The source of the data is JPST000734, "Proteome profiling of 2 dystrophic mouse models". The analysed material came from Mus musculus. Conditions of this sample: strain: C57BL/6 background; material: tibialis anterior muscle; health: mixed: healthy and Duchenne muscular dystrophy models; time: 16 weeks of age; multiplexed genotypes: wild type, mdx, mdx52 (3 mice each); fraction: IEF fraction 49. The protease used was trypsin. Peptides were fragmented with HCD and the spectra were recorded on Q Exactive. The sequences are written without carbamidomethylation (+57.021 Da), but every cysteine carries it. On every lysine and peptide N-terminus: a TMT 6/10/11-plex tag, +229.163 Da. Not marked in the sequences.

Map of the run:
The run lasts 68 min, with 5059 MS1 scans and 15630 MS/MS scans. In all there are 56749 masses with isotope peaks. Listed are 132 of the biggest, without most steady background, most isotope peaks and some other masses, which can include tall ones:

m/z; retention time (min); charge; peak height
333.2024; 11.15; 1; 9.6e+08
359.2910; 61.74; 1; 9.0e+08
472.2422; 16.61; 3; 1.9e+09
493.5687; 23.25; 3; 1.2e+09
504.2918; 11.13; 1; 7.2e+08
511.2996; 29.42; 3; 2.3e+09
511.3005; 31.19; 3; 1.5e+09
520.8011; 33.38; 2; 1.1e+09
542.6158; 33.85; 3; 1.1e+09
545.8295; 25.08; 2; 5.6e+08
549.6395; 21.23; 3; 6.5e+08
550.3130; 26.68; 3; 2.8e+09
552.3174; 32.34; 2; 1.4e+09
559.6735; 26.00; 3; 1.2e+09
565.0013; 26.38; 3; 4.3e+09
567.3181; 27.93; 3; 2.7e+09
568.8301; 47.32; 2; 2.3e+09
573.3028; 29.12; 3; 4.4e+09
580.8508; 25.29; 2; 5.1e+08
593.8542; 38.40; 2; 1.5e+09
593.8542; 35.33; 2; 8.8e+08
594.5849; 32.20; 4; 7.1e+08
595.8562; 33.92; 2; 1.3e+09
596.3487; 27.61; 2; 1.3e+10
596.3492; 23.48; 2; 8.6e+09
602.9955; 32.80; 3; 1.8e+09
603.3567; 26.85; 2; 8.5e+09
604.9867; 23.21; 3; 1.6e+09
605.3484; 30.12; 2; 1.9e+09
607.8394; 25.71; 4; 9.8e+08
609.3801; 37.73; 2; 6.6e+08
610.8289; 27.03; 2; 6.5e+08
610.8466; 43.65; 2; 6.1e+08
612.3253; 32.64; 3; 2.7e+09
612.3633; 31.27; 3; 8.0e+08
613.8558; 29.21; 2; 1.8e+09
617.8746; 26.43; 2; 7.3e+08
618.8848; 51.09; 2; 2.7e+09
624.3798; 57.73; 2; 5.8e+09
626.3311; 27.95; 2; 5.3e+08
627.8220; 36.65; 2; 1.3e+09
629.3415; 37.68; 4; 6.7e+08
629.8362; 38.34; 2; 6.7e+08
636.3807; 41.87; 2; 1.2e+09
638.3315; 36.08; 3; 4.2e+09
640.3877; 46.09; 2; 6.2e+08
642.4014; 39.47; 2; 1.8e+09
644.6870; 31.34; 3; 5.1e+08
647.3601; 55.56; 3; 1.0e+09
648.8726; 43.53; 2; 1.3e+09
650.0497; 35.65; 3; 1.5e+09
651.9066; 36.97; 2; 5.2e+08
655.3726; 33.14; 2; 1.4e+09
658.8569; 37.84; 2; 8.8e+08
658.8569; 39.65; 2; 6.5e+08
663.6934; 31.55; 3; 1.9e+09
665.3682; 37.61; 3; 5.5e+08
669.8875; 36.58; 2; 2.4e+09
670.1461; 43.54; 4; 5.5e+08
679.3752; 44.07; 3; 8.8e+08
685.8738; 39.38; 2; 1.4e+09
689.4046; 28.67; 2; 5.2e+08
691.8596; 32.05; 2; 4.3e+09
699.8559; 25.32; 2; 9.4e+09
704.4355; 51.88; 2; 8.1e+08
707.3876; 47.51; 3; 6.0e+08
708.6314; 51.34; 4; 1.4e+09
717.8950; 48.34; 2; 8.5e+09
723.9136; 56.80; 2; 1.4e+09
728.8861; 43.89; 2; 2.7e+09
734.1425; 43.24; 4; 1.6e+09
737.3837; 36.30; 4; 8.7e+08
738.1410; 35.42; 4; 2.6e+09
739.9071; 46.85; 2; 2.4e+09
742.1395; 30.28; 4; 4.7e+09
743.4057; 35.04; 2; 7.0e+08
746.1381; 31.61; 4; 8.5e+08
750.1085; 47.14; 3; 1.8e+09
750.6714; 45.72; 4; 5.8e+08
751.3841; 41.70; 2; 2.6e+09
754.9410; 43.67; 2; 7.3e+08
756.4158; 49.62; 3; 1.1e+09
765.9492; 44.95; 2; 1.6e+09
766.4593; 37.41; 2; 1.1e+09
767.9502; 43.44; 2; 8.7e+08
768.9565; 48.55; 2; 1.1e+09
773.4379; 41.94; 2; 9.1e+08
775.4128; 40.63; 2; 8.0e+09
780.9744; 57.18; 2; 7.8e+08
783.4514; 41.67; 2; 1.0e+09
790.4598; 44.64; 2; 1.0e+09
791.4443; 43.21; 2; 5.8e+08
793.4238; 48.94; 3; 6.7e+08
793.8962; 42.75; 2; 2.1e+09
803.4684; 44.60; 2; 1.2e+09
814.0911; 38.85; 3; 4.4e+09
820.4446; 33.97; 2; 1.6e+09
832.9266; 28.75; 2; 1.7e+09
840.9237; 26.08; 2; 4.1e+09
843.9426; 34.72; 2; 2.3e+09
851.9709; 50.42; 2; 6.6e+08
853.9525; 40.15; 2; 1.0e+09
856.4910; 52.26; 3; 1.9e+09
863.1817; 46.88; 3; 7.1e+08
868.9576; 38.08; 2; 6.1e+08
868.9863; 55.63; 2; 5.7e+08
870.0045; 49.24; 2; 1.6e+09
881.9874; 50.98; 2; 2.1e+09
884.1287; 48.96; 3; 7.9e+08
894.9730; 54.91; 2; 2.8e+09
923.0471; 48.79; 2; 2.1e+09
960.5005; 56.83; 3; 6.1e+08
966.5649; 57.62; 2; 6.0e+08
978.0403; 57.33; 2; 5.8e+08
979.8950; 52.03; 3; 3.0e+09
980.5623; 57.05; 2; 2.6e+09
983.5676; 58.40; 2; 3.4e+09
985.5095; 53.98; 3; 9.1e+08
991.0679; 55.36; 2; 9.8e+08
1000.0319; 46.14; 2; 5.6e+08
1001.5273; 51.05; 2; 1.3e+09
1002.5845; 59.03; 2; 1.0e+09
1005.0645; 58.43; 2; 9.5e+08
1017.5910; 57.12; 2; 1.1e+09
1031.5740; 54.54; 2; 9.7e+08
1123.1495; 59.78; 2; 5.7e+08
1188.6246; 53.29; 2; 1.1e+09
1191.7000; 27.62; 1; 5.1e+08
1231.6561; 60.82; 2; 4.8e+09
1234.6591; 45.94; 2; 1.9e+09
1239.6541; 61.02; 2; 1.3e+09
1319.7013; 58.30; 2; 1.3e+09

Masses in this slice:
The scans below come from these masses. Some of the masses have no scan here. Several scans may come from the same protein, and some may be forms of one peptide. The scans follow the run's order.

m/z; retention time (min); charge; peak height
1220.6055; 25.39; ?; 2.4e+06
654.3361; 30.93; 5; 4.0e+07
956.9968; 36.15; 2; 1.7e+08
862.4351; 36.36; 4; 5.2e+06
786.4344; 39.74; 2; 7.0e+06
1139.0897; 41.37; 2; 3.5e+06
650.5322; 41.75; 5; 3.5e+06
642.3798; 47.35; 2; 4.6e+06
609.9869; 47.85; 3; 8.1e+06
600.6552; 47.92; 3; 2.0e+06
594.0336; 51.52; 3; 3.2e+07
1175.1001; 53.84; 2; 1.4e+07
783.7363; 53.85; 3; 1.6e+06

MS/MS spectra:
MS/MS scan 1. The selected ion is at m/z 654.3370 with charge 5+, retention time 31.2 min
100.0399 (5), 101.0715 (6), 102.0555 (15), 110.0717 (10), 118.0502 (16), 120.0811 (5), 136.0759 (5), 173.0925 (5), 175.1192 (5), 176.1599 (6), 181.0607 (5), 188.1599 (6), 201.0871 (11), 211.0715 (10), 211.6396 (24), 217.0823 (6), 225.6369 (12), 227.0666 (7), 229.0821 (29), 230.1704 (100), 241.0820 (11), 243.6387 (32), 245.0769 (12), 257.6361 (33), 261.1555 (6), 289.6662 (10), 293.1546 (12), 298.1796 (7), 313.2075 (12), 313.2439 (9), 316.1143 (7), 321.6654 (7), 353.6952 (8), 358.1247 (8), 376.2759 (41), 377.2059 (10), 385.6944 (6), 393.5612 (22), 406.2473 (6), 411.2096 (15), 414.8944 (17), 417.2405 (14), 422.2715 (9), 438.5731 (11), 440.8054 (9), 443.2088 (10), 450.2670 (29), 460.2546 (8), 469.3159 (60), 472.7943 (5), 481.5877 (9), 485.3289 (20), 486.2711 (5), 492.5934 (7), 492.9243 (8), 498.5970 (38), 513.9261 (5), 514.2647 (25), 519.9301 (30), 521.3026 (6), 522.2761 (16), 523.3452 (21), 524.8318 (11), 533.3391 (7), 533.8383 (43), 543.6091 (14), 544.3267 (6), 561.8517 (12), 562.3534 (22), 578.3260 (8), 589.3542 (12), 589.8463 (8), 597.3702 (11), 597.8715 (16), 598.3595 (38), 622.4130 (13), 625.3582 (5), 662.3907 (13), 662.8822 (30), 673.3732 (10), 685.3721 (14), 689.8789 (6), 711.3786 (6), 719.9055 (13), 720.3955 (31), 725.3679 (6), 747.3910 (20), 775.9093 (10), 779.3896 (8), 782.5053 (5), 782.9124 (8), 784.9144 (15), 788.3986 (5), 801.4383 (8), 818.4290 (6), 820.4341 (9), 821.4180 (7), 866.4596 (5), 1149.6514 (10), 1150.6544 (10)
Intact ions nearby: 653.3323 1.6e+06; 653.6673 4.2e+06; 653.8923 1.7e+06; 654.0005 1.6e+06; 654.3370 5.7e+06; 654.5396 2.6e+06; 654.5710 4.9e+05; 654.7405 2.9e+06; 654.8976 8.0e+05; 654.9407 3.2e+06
Peptide call: M(ox)HAGQDKAEDAAEDEEEGKFK (confident)
What each peak is: 376.2759 is y1, 523.3452 is y2, 440.8054 is y3²⁺, 469.3159 is y4²⁺, 533.8383 is y5²⁺, 598.3595 is y6²⁺, 662.8822 is y7²⁺, 720.3955 is y8²⁺, 784.9144 is y9²⁺, 820.4341 is y10²⁺, 377.2059 is b1, 514.2647 is b2, 257.6361 is b2²⁺, 293.1546 is b3²⁺, 321.6654 is b4²⁺, 385.6944 is b5²⁺, 443.2088 is b6²⁺, 414.8944 is b7³⁺, 438.5731 is b8³⁺, 481.5877 is b9³⁺, 779.3896 is b10²⁺, 519.9301 is b10³⁺, 543.6091 is b11³⁺, 524.8318 is y5-H2O²⁺, 589.3542 is y6-H2O²⁺, 589.8463 is y6-NH3²⁺, 775.9093 is y9-H2O²⁺, 450.2670 is b2-CH4SO, 521.3026 is b3-CH4SO, 578.3260 is b4-CH4SO, 486.2711 is a2, 173.0925 is internal-AE-CO, 201.0871 is internal-AE, 217.0823 is internal-ED-CO, 227.0666 is internal-ED-H2O, 245.0769 is internal-ED, 316.1143 is internal-AED, 544.3267 is internal-DKA, 562.3534 is internal-GKF, 673.3732 is internal-DKAE, 101.0715 is Imm-Q, 102.0555 is Imm-E, 110.0717 is Imm-H, 120.0811 is Imm-F, 230.1704 is whole tag

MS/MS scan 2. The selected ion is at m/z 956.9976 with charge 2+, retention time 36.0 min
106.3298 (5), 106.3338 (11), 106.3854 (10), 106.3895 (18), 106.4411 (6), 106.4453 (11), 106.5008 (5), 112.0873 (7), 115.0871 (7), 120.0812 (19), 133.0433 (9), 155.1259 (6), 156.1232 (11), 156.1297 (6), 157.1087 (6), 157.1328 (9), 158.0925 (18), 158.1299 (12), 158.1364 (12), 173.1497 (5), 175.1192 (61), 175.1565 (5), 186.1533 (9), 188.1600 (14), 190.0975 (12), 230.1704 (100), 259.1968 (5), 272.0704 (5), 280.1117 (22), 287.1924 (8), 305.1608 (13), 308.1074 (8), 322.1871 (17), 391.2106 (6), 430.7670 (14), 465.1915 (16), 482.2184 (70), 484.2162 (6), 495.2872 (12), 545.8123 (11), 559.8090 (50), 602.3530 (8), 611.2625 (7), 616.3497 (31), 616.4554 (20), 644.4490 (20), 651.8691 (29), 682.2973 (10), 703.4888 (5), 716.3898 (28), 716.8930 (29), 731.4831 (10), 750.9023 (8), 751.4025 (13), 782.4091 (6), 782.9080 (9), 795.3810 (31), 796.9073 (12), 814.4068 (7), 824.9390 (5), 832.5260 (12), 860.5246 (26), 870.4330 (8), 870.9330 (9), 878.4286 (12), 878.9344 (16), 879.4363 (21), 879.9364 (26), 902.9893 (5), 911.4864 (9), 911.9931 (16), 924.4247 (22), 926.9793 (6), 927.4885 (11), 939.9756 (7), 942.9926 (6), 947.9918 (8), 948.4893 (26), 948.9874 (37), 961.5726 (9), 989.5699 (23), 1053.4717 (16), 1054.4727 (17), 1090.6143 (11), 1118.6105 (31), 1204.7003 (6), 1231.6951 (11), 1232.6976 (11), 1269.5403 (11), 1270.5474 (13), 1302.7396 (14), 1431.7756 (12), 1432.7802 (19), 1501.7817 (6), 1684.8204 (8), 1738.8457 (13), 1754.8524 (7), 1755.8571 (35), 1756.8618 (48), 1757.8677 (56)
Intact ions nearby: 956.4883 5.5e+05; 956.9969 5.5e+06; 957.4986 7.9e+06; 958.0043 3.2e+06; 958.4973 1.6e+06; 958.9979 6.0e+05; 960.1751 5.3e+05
Peptide call: GKSEEELAECFR (confident)
What each peak is: 175.1192 is y1, 322.1871 is y2, 482.2184 is y3, 611.2625 is y4, 682.2973 is y5, 795.3810 is y6, 924.4247 is y7, 1053.4717 is y8, 1269.5403 is y10, 287.1924 is b1, 644.4490 is b2, 731.4831 is b3, 860.5246 is b4, 989.5699 is b5, 1118.6105 is b6, 559.8090 is b6²⁺, 1231.6951 is b7, 616.3497 is b7²⁺, 1302.7396 is b8, 651.8691 is b8²⁺, 1431.7756 is b9, 716.3898 is b9²⁺, 157.1087 is y1-H2O, 158.0925 is y1-NH3, 305.1608 is y2-NH3, 465.1915 is y3-NH3, 259.1968 is a1, 616.4554 is a2, 703.4888 is a3, 832.5260 is a4, 961.5726 is a5, 1090.6143 is a6, 947.9918 is p-H2O²⁺, 948.4893 is p-NH3²⁺, 280.1117 is internal-CF-CO, 308.1074 is internal-CF, 112.0873 is Imm-R-NH3, 120.0812 is Imm-F, 133.0433 is Imm-C(cam), 230.1704 is whole tag, 716.8930 is b9²⁺ iso1, 948.9874 is p-NH3²⁺ iso1, 1054.4727 is y8 iso1, 1232.6976 is b7 iso1, 1270.5474 is y10 iso1, 1432.7802 is b9 iso1

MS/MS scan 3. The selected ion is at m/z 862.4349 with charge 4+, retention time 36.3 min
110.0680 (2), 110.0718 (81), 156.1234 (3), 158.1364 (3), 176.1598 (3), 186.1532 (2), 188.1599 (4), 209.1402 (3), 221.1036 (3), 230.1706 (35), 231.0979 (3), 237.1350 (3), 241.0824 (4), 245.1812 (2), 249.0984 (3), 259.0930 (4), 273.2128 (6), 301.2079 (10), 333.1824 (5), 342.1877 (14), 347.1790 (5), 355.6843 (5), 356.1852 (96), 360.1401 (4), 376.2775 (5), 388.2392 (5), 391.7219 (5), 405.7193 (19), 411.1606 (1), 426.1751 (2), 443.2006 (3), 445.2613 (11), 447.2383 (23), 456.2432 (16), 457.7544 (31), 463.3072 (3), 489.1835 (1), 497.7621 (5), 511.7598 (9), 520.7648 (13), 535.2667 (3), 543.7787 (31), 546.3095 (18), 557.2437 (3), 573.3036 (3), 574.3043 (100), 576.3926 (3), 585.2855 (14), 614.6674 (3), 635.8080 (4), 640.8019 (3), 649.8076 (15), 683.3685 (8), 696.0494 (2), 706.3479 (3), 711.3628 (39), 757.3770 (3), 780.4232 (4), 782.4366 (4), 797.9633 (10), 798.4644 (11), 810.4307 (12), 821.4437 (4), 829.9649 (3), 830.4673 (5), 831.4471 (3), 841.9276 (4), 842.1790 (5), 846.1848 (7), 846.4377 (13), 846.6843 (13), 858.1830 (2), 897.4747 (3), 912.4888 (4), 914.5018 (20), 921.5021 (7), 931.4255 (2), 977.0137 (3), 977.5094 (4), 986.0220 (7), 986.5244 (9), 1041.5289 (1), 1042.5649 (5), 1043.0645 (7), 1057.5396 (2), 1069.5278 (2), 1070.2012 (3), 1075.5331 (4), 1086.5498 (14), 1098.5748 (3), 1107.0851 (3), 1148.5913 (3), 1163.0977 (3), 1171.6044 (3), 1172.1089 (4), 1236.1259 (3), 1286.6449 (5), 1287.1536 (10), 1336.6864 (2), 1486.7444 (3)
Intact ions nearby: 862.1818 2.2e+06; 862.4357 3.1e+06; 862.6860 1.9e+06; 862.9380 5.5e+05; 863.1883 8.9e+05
Peptide call: ASGEHVTEEEIESLM(ox)KDGDKN(-nh3)NDGR (doubtful); ASGEHVTEEEIESLM(ox)KDGDKNN(-nh3)DGR (doubtful)
The fragments leave the site open.
What each peak is, assuming the first: 301.2079 is b1, 388.2392 is b2, 445.2613 is b3, 574.3043 is b4, 711.3628 is b5, 356.1852 is b5²⁺, 810.4307 is b6, 405.7193 is b6²⁺, 456.2432 is b7²⁺, 520.7648 is b8²⁺, 585.2855 is b9²⁺, 649.8076 is b10²⁺, 706.3479 is b11²⁺, 443.2006 is y4-H2O, 897.4747 is y6-H2O, 1069.5278 is y8-H2O, 535.2667 is y8-H2O²⁺, 347.1790 is b5-H2O²⁺, 447.2383 is b7-H2O²⁺, 511.7598 is b8-H2O²⁺, 640.8019 is b10-H2O²⁺, 273.2128 is a1, 546.3095 is a4, 683.3685 is a5, 782.4366 is a6, 209.1402 is internal-HV-CO, 231.0979 is internal-TE, 237.1350 is internal-HV, 241.0824 is internal-EE-H2O, 259.0930 is internal-EE, 360.1401 is internal-TEE, 411.1606 is internal-SGEH, 489.1835 is internal-TEEE, 110.0718 is Imm-H, 230.1706 is whole tag

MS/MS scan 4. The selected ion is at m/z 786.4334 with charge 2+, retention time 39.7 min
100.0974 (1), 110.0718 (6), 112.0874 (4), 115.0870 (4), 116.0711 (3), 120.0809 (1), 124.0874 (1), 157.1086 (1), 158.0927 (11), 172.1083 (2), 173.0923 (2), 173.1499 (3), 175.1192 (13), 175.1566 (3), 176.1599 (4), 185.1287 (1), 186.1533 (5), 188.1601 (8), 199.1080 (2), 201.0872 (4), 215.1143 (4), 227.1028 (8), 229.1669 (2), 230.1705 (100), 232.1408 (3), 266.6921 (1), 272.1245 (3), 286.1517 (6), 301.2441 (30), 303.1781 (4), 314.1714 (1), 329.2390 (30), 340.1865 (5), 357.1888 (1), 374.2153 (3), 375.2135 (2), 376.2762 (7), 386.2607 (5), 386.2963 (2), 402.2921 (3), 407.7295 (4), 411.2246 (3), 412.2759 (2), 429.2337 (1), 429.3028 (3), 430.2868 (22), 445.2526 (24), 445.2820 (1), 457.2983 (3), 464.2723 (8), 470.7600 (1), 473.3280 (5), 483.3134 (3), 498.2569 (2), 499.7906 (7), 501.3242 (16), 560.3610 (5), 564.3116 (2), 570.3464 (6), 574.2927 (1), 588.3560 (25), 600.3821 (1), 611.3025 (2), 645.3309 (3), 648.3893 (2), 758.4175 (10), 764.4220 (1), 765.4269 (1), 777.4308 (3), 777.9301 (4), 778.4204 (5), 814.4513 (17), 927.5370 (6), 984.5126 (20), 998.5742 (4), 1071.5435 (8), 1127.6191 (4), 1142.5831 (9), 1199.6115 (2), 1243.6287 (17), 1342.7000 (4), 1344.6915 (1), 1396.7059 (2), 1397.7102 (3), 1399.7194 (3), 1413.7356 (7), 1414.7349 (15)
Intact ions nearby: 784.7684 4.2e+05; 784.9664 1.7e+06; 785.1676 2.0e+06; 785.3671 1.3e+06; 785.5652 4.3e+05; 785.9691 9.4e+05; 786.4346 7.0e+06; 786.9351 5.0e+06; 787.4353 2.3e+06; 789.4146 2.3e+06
Peptide call: VTASPELAEAAAGR (confident)
What each peak is: 175.1192 is y1, 232.1408 is y2, 303.1781 is y3, 374.2153 is y4, 445.2526 is y5, 574.2927 is y6, 645.3309 is y7, 758.4175 is y8, 984.5126 is y10, 1071.5435 is y11, 1142.5831 is y12, 1243.6287 is y13, 329.2390 is b1, 430.2868 is b2, 501.3242 is b3, 588.3560 is b4, 814.4513 is b6, 927.5370 is b7, 998.5742 is b8, 1127.6191 is b9, 157.1086 is y1-H2O, 158.0927 is y1-NH3, 215.1143 is y2-NH3, 286.1517 is y3-NH3, 357.1888 is y4-NH3, 412.2759 is b2-H2O, 483.3134 is b3-H2O, 570.3464 is b4-H2O, 301.2441 is a1, 402.2921 is a2, 473.3280 is a3, 560.3610 is a4, 777.4308 is p-H2O²⁺, 173.0923 is internal-TA, 185.1287 is internal-LA, 199.1080 is internal-PE-CO, 201.0872 is internal-AE, 227.1028 is internal-PE, 272.1245 is internal-AEA, 314.1714 is internal-ELA, 340.1865 is internal-PEL, 411.2246 is internal-PELA, 611.3025 is internal-PELAEA, 112.0874 is Imm-R-NH3, 230.1705 is whole tag, 777.9301 is p-H2O²⁺ iso1

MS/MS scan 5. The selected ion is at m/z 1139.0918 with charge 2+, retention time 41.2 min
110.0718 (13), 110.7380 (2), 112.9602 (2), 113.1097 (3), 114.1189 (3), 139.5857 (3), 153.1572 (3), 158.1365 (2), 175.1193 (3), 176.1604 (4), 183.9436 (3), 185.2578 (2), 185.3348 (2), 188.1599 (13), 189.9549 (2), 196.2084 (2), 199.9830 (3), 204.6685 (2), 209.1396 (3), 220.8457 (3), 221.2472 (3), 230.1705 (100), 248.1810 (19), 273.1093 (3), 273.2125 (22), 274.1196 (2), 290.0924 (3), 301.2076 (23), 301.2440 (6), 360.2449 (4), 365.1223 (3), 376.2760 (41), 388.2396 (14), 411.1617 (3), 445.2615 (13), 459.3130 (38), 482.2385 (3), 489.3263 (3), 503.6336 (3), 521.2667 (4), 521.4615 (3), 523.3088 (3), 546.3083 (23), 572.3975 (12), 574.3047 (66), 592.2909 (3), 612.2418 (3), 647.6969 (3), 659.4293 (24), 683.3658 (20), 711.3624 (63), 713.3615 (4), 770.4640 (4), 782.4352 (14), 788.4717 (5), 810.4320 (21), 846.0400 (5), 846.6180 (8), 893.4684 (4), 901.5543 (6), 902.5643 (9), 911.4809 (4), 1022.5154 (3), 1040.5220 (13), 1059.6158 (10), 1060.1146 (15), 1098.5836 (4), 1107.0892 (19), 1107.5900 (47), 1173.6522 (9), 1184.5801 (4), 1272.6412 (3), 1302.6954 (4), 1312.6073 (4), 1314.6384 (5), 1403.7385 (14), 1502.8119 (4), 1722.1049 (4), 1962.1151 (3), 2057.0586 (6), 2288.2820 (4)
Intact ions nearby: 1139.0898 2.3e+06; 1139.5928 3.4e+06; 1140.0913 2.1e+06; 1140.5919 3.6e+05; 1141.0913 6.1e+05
Peptide call: ASGEHVTEE(me)EIESLM(ox)K (leaning); ASGEHVTEEE(me)IESLM(ox)K (doubtful)
The fragments leave the site open.
What each peak is, assuming the first: 376.2760 is y1, 523.3088 is y2, 301.2076 is b1, 388.2396 is b2, 445.2615 is b3, 574.3047 is b4, 711.3624 is b5, 810.4320 is b6, 911.4809 is b7, 1040.5220 is b8, 592.2909 is b9²⁺, 713.3615 is b11²⁺, 459.3130 is y2-CH4SO, 572.3975 is y3-CH4SO, 659.4293 is y4-CH4SO, 788.4717 is y5-CH4SO, 901.5543 is y6-CH4SO, 1173.6522 is y8-CH4SO, 1302.6954 is y9-CH4SO, 1403.7385 is y10-CH4SO, 1502.8119 is y11-CH4SO, 893.4684 is b7-H2O, 1022.5154 is b8-H2O, 273.2125 is a1, 360.2449 is a2, 546.3083 is a4, 683.3658 is a5, 782.4352 is a6, 1107.0892 is p-CH4SO²⁺, 411.1617 is internal-SGEH, 110.0718 is Imm-H, 230.1705 is whole tag, 1107.5900 is p-CH4SO²⁺ iso1

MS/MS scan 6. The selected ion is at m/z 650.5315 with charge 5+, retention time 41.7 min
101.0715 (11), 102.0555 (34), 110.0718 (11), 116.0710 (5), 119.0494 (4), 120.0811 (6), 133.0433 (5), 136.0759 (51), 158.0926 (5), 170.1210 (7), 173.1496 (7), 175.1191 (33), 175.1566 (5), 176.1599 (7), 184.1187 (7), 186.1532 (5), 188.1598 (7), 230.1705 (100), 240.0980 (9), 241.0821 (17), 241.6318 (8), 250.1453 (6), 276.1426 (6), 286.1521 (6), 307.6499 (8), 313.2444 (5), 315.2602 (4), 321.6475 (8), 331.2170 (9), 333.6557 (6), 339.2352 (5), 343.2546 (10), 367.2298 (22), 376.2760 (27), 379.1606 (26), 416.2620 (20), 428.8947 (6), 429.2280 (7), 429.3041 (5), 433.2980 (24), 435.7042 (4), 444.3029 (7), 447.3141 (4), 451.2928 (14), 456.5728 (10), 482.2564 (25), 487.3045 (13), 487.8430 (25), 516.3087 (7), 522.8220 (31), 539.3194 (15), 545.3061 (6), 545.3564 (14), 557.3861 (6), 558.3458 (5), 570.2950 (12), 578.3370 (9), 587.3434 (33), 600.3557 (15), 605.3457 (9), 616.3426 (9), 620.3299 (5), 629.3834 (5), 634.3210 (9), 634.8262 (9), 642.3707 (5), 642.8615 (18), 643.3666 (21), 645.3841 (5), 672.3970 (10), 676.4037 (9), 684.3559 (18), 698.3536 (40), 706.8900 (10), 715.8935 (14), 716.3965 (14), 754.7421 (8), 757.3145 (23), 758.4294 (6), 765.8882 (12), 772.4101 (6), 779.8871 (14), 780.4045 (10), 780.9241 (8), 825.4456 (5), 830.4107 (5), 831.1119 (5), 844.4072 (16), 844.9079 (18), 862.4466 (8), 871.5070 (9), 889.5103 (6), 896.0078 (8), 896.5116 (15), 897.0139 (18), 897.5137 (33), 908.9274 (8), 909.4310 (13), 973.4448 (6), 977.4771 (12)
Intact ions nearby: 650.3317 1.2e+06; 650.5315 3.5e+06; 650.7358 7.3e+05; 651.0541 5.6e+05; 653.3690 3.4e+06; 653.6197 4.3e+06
Peptide call: HDCDLLREQYEEE(me)TE(me)AKAELQR (tentative); HDCDLLREQYEE(me)E(me)TEAKAELQR (doubtful); HDCDLLREQYEE(me)ETE(me)AKAELQR (doubtful)
The fragments leave the site open.
What each peak is, assuming the first: 175.1191 is y1, 416.2620 is y3, 545.3061 is y4, 616.3426 is y5, 487.3045 is y6²⁺, 522.8220 is y7²⁺, 780.9241 is y11²⁺, 367.2298 is b1, 184.1187 is b1²⁺, 482.2564 is b2, 241.6318 is b2²⁺, 321.6475 is b3²⁺, 757.3145 is b4, 379.1606 is b4²⁺, 435.7042 is b5²⁺, 570.2950 is b7²⁺, 844.9079 is b11²⁺, 158.0926 is y1-NH3, 286.1521 is y2-NH3, 772.4101 is y11-NH3²⁺, 339.2352 is a1, 558.3458 is internal-KAE, 629.3834 is internal-AKAE, 101.0715 is Imm-Q, 102.0555 is Imm-E, 110.0718 is Imm-H, 133.0433 is Imm-C(cam), 136.0759 is Imm-Y, 230.1705 is whole tag

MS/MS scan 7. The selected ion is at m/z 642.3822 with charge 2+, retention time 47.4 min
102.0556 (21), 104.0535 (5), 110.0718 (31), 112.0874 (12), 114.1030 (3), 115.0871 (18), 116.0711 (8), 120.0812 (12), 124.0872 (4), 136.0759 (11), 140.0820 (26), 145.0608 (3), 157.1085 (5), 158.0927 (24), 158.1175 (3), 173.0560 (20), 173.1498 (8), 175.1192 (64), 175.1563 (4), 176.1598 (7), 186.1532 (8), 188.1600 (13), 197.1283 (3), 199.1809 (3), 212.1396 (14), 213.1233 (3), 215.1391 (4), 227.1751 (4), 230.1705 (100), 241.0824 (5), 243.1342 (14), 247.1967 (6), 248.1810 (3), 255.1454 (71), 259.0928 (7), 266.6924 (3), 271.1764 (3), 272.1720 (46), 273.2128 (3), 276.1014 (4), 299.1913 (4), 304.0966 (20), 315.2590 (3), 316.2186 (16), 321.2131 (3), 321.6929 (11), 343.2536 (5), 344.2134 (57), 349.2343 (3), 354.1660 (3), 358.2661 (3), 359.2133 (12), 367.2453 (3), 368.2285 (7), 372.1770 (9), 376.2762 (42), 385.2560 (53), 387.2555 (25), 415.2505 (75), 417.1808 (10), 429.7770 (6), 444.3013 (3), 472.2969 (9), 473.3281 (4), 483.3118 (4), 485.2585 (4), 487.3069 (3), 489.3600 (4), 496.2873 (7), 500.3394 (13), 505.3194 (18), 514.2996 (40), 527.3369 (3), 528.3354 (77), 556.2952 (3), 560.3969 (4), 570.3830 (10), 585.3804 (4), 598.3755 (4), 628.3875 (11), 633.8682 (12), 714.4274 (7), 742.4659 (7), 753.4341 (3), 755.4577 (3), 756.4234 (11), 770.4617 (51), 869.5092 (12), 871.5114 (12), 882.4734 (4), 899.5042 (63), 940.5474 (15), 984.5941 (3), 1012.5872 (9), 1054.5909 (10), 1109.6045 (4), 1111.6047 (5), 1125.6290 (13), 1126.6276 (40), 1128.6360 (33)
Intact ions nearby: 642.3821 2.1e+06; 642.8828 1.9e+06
Peptide call: NAILEELPR (confident)
What each peak is: 175.1192 is y1, 272.1720 is y2, 385.2560 is y3, 514.2996 is y4, 756.4234 is y6, 869.5092 is y7, 940.5474 is y8, 344.2134 is b1, 415.2505 is b2, 528.3354 is b3, 770.4617 is b5, 899.5042 is b6, 1012.5872 is b7, 157.1085 is y1-H2O, 158.0927 is y1-NH3, 255.1454 is y2-NH3, 367.2453 is y3-H2O, 368.2285 is y3-NH3, 496.2873 is y4-H2O, 753.4341 is b5-NH3, 882.4734 is b6-NH3, 316.2186 is a1, 387.2555 is a2, 500.3394 is a3, 742.4659 is a5, 871.5114 is a6, 984.5941 is a7, 633.8682 is p-NH3²⁺, 199.1809 is internal-IL-CO, 215.1391 is internal-LE-CO, 227.1751 is internal-IL, 241.0824 is internal-EE-H2O, 243.1342 is internal-LE, 259.0928 is internal-EE, 354.1660 is internal-LEE-H2O, 372.1770 is internal-LEE, 485.2585 is internal-ILEE, 102.0556 is Imm-E, 112.0874 is Imm-R-NH3, 230.1705 is whole tag

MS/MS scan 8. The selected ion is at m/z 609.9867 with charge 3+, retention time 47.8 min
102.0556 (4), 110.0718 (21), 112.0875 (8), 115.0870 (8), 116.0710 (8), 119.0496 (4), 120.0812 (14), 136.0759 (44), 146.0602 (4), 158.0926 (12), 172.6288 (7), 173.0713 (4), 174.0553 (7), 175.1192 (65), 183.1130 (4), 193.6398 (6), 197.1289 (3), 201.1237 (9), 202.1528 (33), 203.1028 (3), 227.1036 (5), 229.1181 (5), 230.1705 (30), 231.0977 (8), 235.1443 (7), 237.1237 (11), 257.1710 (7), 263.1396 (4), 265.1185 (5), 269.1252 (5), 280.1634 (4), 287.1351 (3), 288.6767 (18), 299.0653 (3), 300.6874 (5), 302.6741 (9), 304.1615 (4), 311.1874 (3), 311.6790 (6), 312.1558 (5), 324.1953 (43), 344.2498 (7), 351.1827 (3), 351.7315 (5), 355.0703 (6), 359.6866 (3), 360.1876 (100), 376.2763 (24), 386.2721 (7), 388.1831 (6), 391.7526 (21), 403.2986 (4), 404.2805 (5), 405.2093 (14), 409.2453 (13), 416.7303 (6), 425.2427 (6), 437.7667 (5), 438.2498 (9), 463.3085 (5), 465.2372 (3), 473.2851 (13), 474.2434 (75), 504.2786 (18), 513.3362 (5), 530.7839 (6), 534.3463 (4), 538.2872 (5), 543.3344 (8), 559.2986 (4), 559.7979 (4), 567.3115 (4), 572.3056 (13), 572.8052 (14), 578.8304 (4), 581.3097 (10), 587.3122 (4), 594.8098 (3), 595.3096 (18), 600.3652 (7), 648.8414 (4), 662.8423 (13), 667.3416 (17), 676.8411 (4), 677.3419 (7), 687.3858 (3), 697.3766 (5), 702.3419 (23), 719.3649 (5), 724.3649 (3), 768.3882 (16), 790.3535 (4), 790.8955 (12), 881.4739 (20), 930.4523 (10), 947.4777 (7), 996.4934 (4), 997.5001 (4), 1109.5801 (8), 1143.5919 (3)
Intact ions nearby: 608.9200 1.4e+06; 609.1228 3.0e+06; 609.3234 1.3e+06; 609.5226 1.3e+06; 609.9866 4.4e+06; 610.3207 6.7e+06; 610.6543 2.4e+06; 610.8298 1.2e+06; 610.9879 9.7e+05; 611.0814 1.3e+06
Peptide call: RW(diox)DLDLTYVTER (fairly confident)
What each peak is: 175.1192 is y1, 304.1615 is y2, 405.2093 is y3, 504.2786 is y4, 667.3416 is y5, 768.3882 is y6, 881.4739 is y7, 996.4934 is y8, 1109.5801 is y9, 386.2721 is b1, 193.6398 is b1²⁺, 302.6741 is b2²⁺, 719.3649 is b3, 360.1876 is b3²⁺, 416.7303 is b4²⁺, 947.4777 is b5, 474.2434 is b5²⁺, 530.7839 is b6²⁺, 581.3097 is b7²⁺, 662.8423 is b8²⁺, 158.0926 is y1-NH3, 287.1351 is y2-NH3, 388.1831 is y3-NH3, 587.3122 is b2-NH3, 702.3419 is b3-NH3, 351.1827 is b3-H2O²⁺, 930.4523 is b5-NH3, 465.2372 is b5-H2O²⁺, 1143.5919 is b7-H2O, 572.3056 is b7-H2O²⁺, 183.1130 is internal-VT-H2O, 201.1237 is internal-VT, 203.1028 is internal-TE-CO, 229.1181 is internal-DL, 231.0977 is internal-TE, 235.1443 is internal-YV-CO, 237.1237 is internal-TY-CO, 263.1396 is internal-YV, 265.1185 is internal-TY, 102.0556 is Imm-E, 112.0875 is Imm-R-NH3, 136.0759 is Imm-Y, 230.1705 is whole tag, 572.8052 is b7-H2O²⁺ iso1, 997.5001 is y8 iso1

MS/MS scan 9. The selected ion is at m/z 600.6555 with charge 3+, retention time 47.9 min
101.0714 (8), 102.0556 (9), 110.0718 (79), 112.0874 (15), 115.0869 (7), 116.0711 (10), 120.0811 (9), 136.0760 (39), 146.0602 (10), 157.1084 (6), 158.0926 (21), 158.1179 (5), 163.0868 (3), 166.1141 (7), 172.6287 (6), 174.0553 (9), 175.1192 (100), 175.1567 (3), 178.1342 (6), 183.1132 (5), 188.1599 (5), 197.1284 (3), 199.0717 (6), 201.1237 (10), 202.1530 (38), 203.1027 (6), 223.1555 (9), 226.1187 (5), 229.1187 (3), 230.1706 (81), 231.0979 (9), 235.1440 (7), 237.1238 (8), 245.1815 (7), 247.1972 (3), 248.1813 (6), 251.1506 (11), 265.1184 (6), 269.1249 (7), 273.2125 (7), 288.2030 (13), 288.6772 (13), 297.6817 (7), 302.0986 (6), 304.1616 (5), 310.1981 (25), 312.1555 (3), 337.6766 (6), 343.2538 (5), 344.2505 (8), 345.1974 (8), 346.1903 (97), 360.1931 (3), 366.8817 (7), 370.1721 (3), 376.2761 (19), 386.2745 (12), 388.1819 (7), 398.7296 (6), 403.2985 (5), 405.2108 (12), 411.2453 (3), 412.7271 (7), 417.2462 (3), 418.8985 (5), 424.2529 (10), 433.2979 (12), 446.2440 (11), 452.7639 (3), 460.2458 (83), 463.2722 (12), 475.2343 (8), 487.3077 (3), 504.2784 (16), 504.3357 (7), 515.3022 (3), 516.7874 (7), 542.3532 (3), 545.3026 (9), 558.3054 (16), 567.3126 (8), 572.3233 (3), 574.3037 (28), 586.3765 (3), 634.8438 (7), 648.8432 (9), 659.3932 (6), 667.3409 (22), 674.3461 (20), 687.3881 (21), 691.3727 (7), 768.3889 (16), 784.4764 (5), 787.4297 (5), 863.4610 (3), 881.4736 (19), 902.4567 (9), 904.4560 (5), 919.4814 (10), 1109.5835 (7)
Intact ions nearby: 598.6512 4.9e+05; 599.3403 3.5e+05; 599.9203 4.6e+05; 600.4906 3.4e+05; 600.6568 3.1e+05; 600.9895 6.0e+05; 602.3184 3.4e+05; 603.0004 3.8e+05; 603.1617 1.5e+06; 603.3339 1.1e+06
Against scan 8, the neutral mass is about 27.99 Da lighter. Shared peaks include that scan's y1, y2, y3, y4, y5, y6, y7 and y9. Shifted by that mass, divided by the ion's charge: that scan's b2²⁺ to 288.6772, b3 to 691.3727, b3²⁺ to 346.1903, b5 to 919.4814, b5²⁺ to 460.2458.
Peptide call: RW(kyn)DLDLTYVTER (fairly confident)
What each peak is: 175.1192 is y1, 304.1616 is y2, 405.2108 is y3, 504.2784 is y4, 667.3409 is y5, 768.3889 is y6, 881.4736 is y7, 1109.5835 is y9, 386.2745 is b1, 288.6772 is b2²⁺, 691.3727 is b3, 346.1903 is b3²⁺, 919.4814 is b5, 460.2458 is b5²⁺, 516.7874 is b6²⁺, 567.3126 is b7²⁺, 648.8432 is b8²⁺, 157.1084 is y1-H2O, 158.0926 is y1-NH3, 388.1819 is y3-NH3, 863.4610 is y7-H2O, 674.3461 is b3-NH3, 337.6766 is b3-NH3²⁺, 787.4297 is b4-NH3, 902.4567 is b5-NH3, 558.3054 is b7-H2O²⁺, 183.1132 is internal-VT-H2O, 201.1237 is internal-VT, 203.1027 is internal-TE-CO, 229.1187 is internal-DL, 231.0979 is internal-TE, 237.1238 is internal-TY-CO, 265.1184 is internal-TY, 102.0556 is Imm-E, 112.0874 is Imm-R-NH3, 136.0760 is Imm-Y, 230.1706 is whole tag

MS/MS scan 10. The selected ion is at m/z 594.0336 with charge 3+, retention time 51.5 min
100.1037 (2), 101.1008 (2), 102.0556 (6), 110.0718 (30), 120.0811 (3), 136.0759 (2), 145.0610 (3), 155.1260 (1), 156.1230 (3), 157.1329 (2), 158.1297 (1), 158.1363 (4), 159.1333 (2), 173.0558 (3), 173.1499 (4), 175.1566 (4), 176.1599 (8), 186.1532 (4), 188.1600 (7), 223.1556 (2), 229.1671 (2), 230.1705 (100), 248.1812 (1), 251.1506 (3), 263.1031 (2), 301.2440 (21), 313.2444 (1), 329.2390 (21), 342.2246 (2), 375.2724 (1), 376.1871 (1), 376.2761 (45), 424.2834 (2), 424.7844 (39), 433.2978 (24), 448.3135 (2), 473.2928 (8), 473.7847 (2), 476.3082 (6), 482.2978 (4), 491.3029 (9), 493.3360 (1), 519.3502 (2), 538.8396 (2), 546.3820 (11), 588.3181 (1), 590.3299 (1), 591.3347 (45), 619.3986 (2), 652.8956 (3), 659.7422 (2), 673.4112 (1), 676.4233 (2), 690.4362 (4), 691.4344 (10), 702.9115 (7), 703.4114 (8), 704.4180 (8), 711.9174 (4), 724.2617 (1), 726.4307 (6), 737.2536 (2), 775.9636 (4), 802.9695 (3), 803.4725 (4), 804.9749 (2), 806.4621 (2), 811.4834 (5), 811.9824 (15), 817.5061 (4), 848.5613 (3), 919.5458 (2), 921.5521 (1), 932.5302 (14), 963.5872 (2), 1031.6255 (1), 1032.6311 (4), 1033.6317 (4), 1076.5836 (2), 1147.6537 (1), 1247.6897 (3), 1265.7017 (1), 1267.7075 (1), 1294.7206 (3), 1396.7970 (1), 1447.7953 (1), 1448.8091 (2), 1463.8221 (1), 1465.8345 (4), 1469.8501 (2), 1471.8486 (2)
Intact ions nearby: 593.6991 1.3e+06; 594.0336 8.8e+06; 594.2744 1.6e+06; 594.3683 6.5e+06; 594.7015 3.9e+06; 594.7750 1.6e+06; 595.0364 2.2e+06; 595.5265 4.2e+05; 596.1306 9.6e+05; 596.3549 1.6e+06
Peptide call: M(ox)LTLIKDDK (tentative)
What each peak is: 376.2761 is y1, 491.3029 is y2, 963.5872 is y4, 482.2978 is y4²⁺, 538.8396 is y5²⁺, 591.3347 is b3, 704.4180 is b4, 817.5061 is b5, 702.9115 is b8²⁺, 473.2928 is y2-H2O, 588.3181 is y3-H2O, 473.7847 is y4-NH3²⁺, 676.4233 is a4, 230.1705 is whole tag, 703.4114 is b8²⁺ iso1

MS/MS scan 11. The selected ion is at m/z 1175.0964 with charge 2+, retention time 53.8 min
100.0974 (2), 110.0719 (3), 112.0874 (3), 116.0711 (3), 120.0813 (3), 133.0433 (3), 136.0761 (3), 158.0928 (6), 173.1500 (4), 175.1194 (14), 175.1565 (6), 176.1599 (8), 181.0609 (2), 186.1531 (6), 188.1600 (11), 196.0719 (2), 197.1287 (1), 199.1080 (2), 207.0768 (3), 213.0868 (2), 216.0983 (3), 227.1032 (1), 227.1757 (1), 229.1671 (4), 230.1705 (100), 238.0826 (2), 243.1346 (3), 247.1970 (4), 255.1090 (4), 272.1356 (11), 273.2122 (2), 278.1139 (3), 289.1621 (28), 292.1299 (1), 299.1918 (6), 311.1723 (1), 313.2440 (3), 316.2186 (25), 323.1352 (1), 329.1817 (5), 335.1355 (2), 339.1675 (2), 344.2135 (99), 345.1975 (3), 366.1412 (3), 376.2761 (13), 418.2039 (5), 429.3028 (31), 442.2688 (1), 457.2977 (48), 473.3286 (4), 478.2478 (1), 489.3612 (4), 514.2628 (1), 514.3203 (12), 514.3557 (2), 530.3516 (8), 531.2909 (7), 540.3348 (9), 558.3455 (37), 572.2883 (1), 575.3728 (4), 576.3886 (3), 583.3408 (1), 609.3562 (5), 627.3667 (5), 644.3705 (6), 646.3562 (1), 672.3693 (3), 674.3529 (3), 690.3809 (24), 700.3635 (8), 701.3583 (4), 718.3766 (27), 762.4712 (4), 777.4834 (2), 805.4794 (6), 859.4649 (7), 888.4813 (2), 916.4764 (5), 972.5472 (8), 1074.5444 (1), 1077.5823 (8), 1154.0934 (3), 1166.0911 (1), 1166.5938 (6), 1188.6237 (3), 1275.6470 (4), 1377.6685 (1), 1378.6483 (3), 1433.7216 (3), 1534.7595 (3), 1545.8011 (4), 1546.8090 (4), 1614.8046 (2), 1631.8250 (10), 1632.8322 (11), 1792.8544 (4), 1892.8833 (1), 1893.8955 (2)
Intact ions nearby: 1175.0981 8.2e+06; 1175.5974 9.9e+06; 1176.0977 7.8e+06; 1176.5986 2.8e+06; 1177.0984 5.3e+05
Peptide call: NLTCPTGTSSELSQLLENR (confident)
What each peak is: 175.1194 is y1, 289.1621 is y2, 418.2039 is y3, 531.2909 is y4, 644.3705 is y5, 859.4649 is y7, 972.5472 is y8, 1188.6237 is y10, 1275.6470 is y11, 1433.7216 is y13, 1534.7595 is y14, 1631.8250 is y15, 344.2135 is b1, 457.2977 is b2, 558.3455 is b3, 718.3766 is b4, 916.4764 is b6, 1074.5444 is b8, 158.0928 is y1-NH3, 272.1356 is y2-NH3, 514.2628 is y4-NH3, 1614.8046 is y15-NH3, 540.3348 is b3-H2O, 700.3635 is b4-H2O, 316.2186 is a1, 429.3028 is a2, 530.3516 is a3, 690.3809 is a4, 888.4813 is a6, 1166.0911 is p-H2O²⁺, 1166.5938 is p-NH3²⁺, 199.1080 is internal-PT, 216.0983 is internal-SQ, 227.1757 is internal-LL, 243.1346 is internal-EL, 311.1723 is internal-LSQ-H2O, 329.1817 is internal-LSQ, 442.2688 is internal-LSQL, 112.0874 is Imm-R-NH3, 133.0433 is Imm-C(cam), 230.1705 is whole tag, 1632.8322 is y15 iso1

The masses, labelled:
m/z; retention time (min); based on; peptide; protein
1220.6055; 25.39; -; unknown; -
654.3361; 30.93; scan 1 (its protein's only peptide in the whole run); M(ox)HAGQDKAEDAAEDEEEGKFK; Dnajc28 (rests on one peptide)
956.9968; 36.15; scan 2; GKSEEELAECFR; Tnnc2
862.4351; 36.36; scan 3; ASGEHVTEEEIESLM(ox)KDGDKN(-nh3)NDGR (only a guess); Tnnc2, if the peptide is right
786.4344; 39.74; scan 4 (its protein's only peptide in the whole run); VTASPELAEAAAGR; Mindy2 (rests on one peptide)
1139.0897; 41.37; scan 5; ASGEHVTEE(me)EIESLM(ox)K (site uncertain); Tnnc2
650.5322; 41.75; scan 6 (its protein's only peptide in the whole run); HDCDLLREQYEEE(me)TE(me)AKAELQR (uncertain); Myh7, if the peptide is right (rests on one peptide)
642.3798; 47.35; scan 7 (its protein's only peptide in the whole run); NAILEELPR; Dop1b (rests on one peptide)
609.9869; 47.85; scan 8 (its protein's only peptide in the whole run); RW(diox)DLDLTYVTER; Tns2 (rests on one peptide)
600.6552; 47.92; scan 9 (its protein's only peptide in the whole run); RW(kyn)DLDLTYVTER; Tns2 (rests on one peptide)
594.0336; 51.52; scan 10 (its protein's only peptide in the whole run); M(ox)LTLIKDDK (uncertain); Pwwp3b, if the peptide is right (rests on one peptide)
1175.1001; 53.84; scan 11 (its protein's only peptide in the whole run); NLTCPTGTSSELSQLLENR; Carns1 (rests on one peptide)
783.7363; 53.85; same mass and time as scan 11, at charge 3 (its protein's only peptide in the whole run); NLTCPTGTSSELSQLLENR; Carns1 (rests on one peptide)

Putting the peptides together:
- Scans 2 and 5: 2 peptides of Troponin C, skeletal muscle (Tnnc2, P20801). These scans cover residues 90-101 and 122-137 of its 160 residues. Scan 3 may belong here too.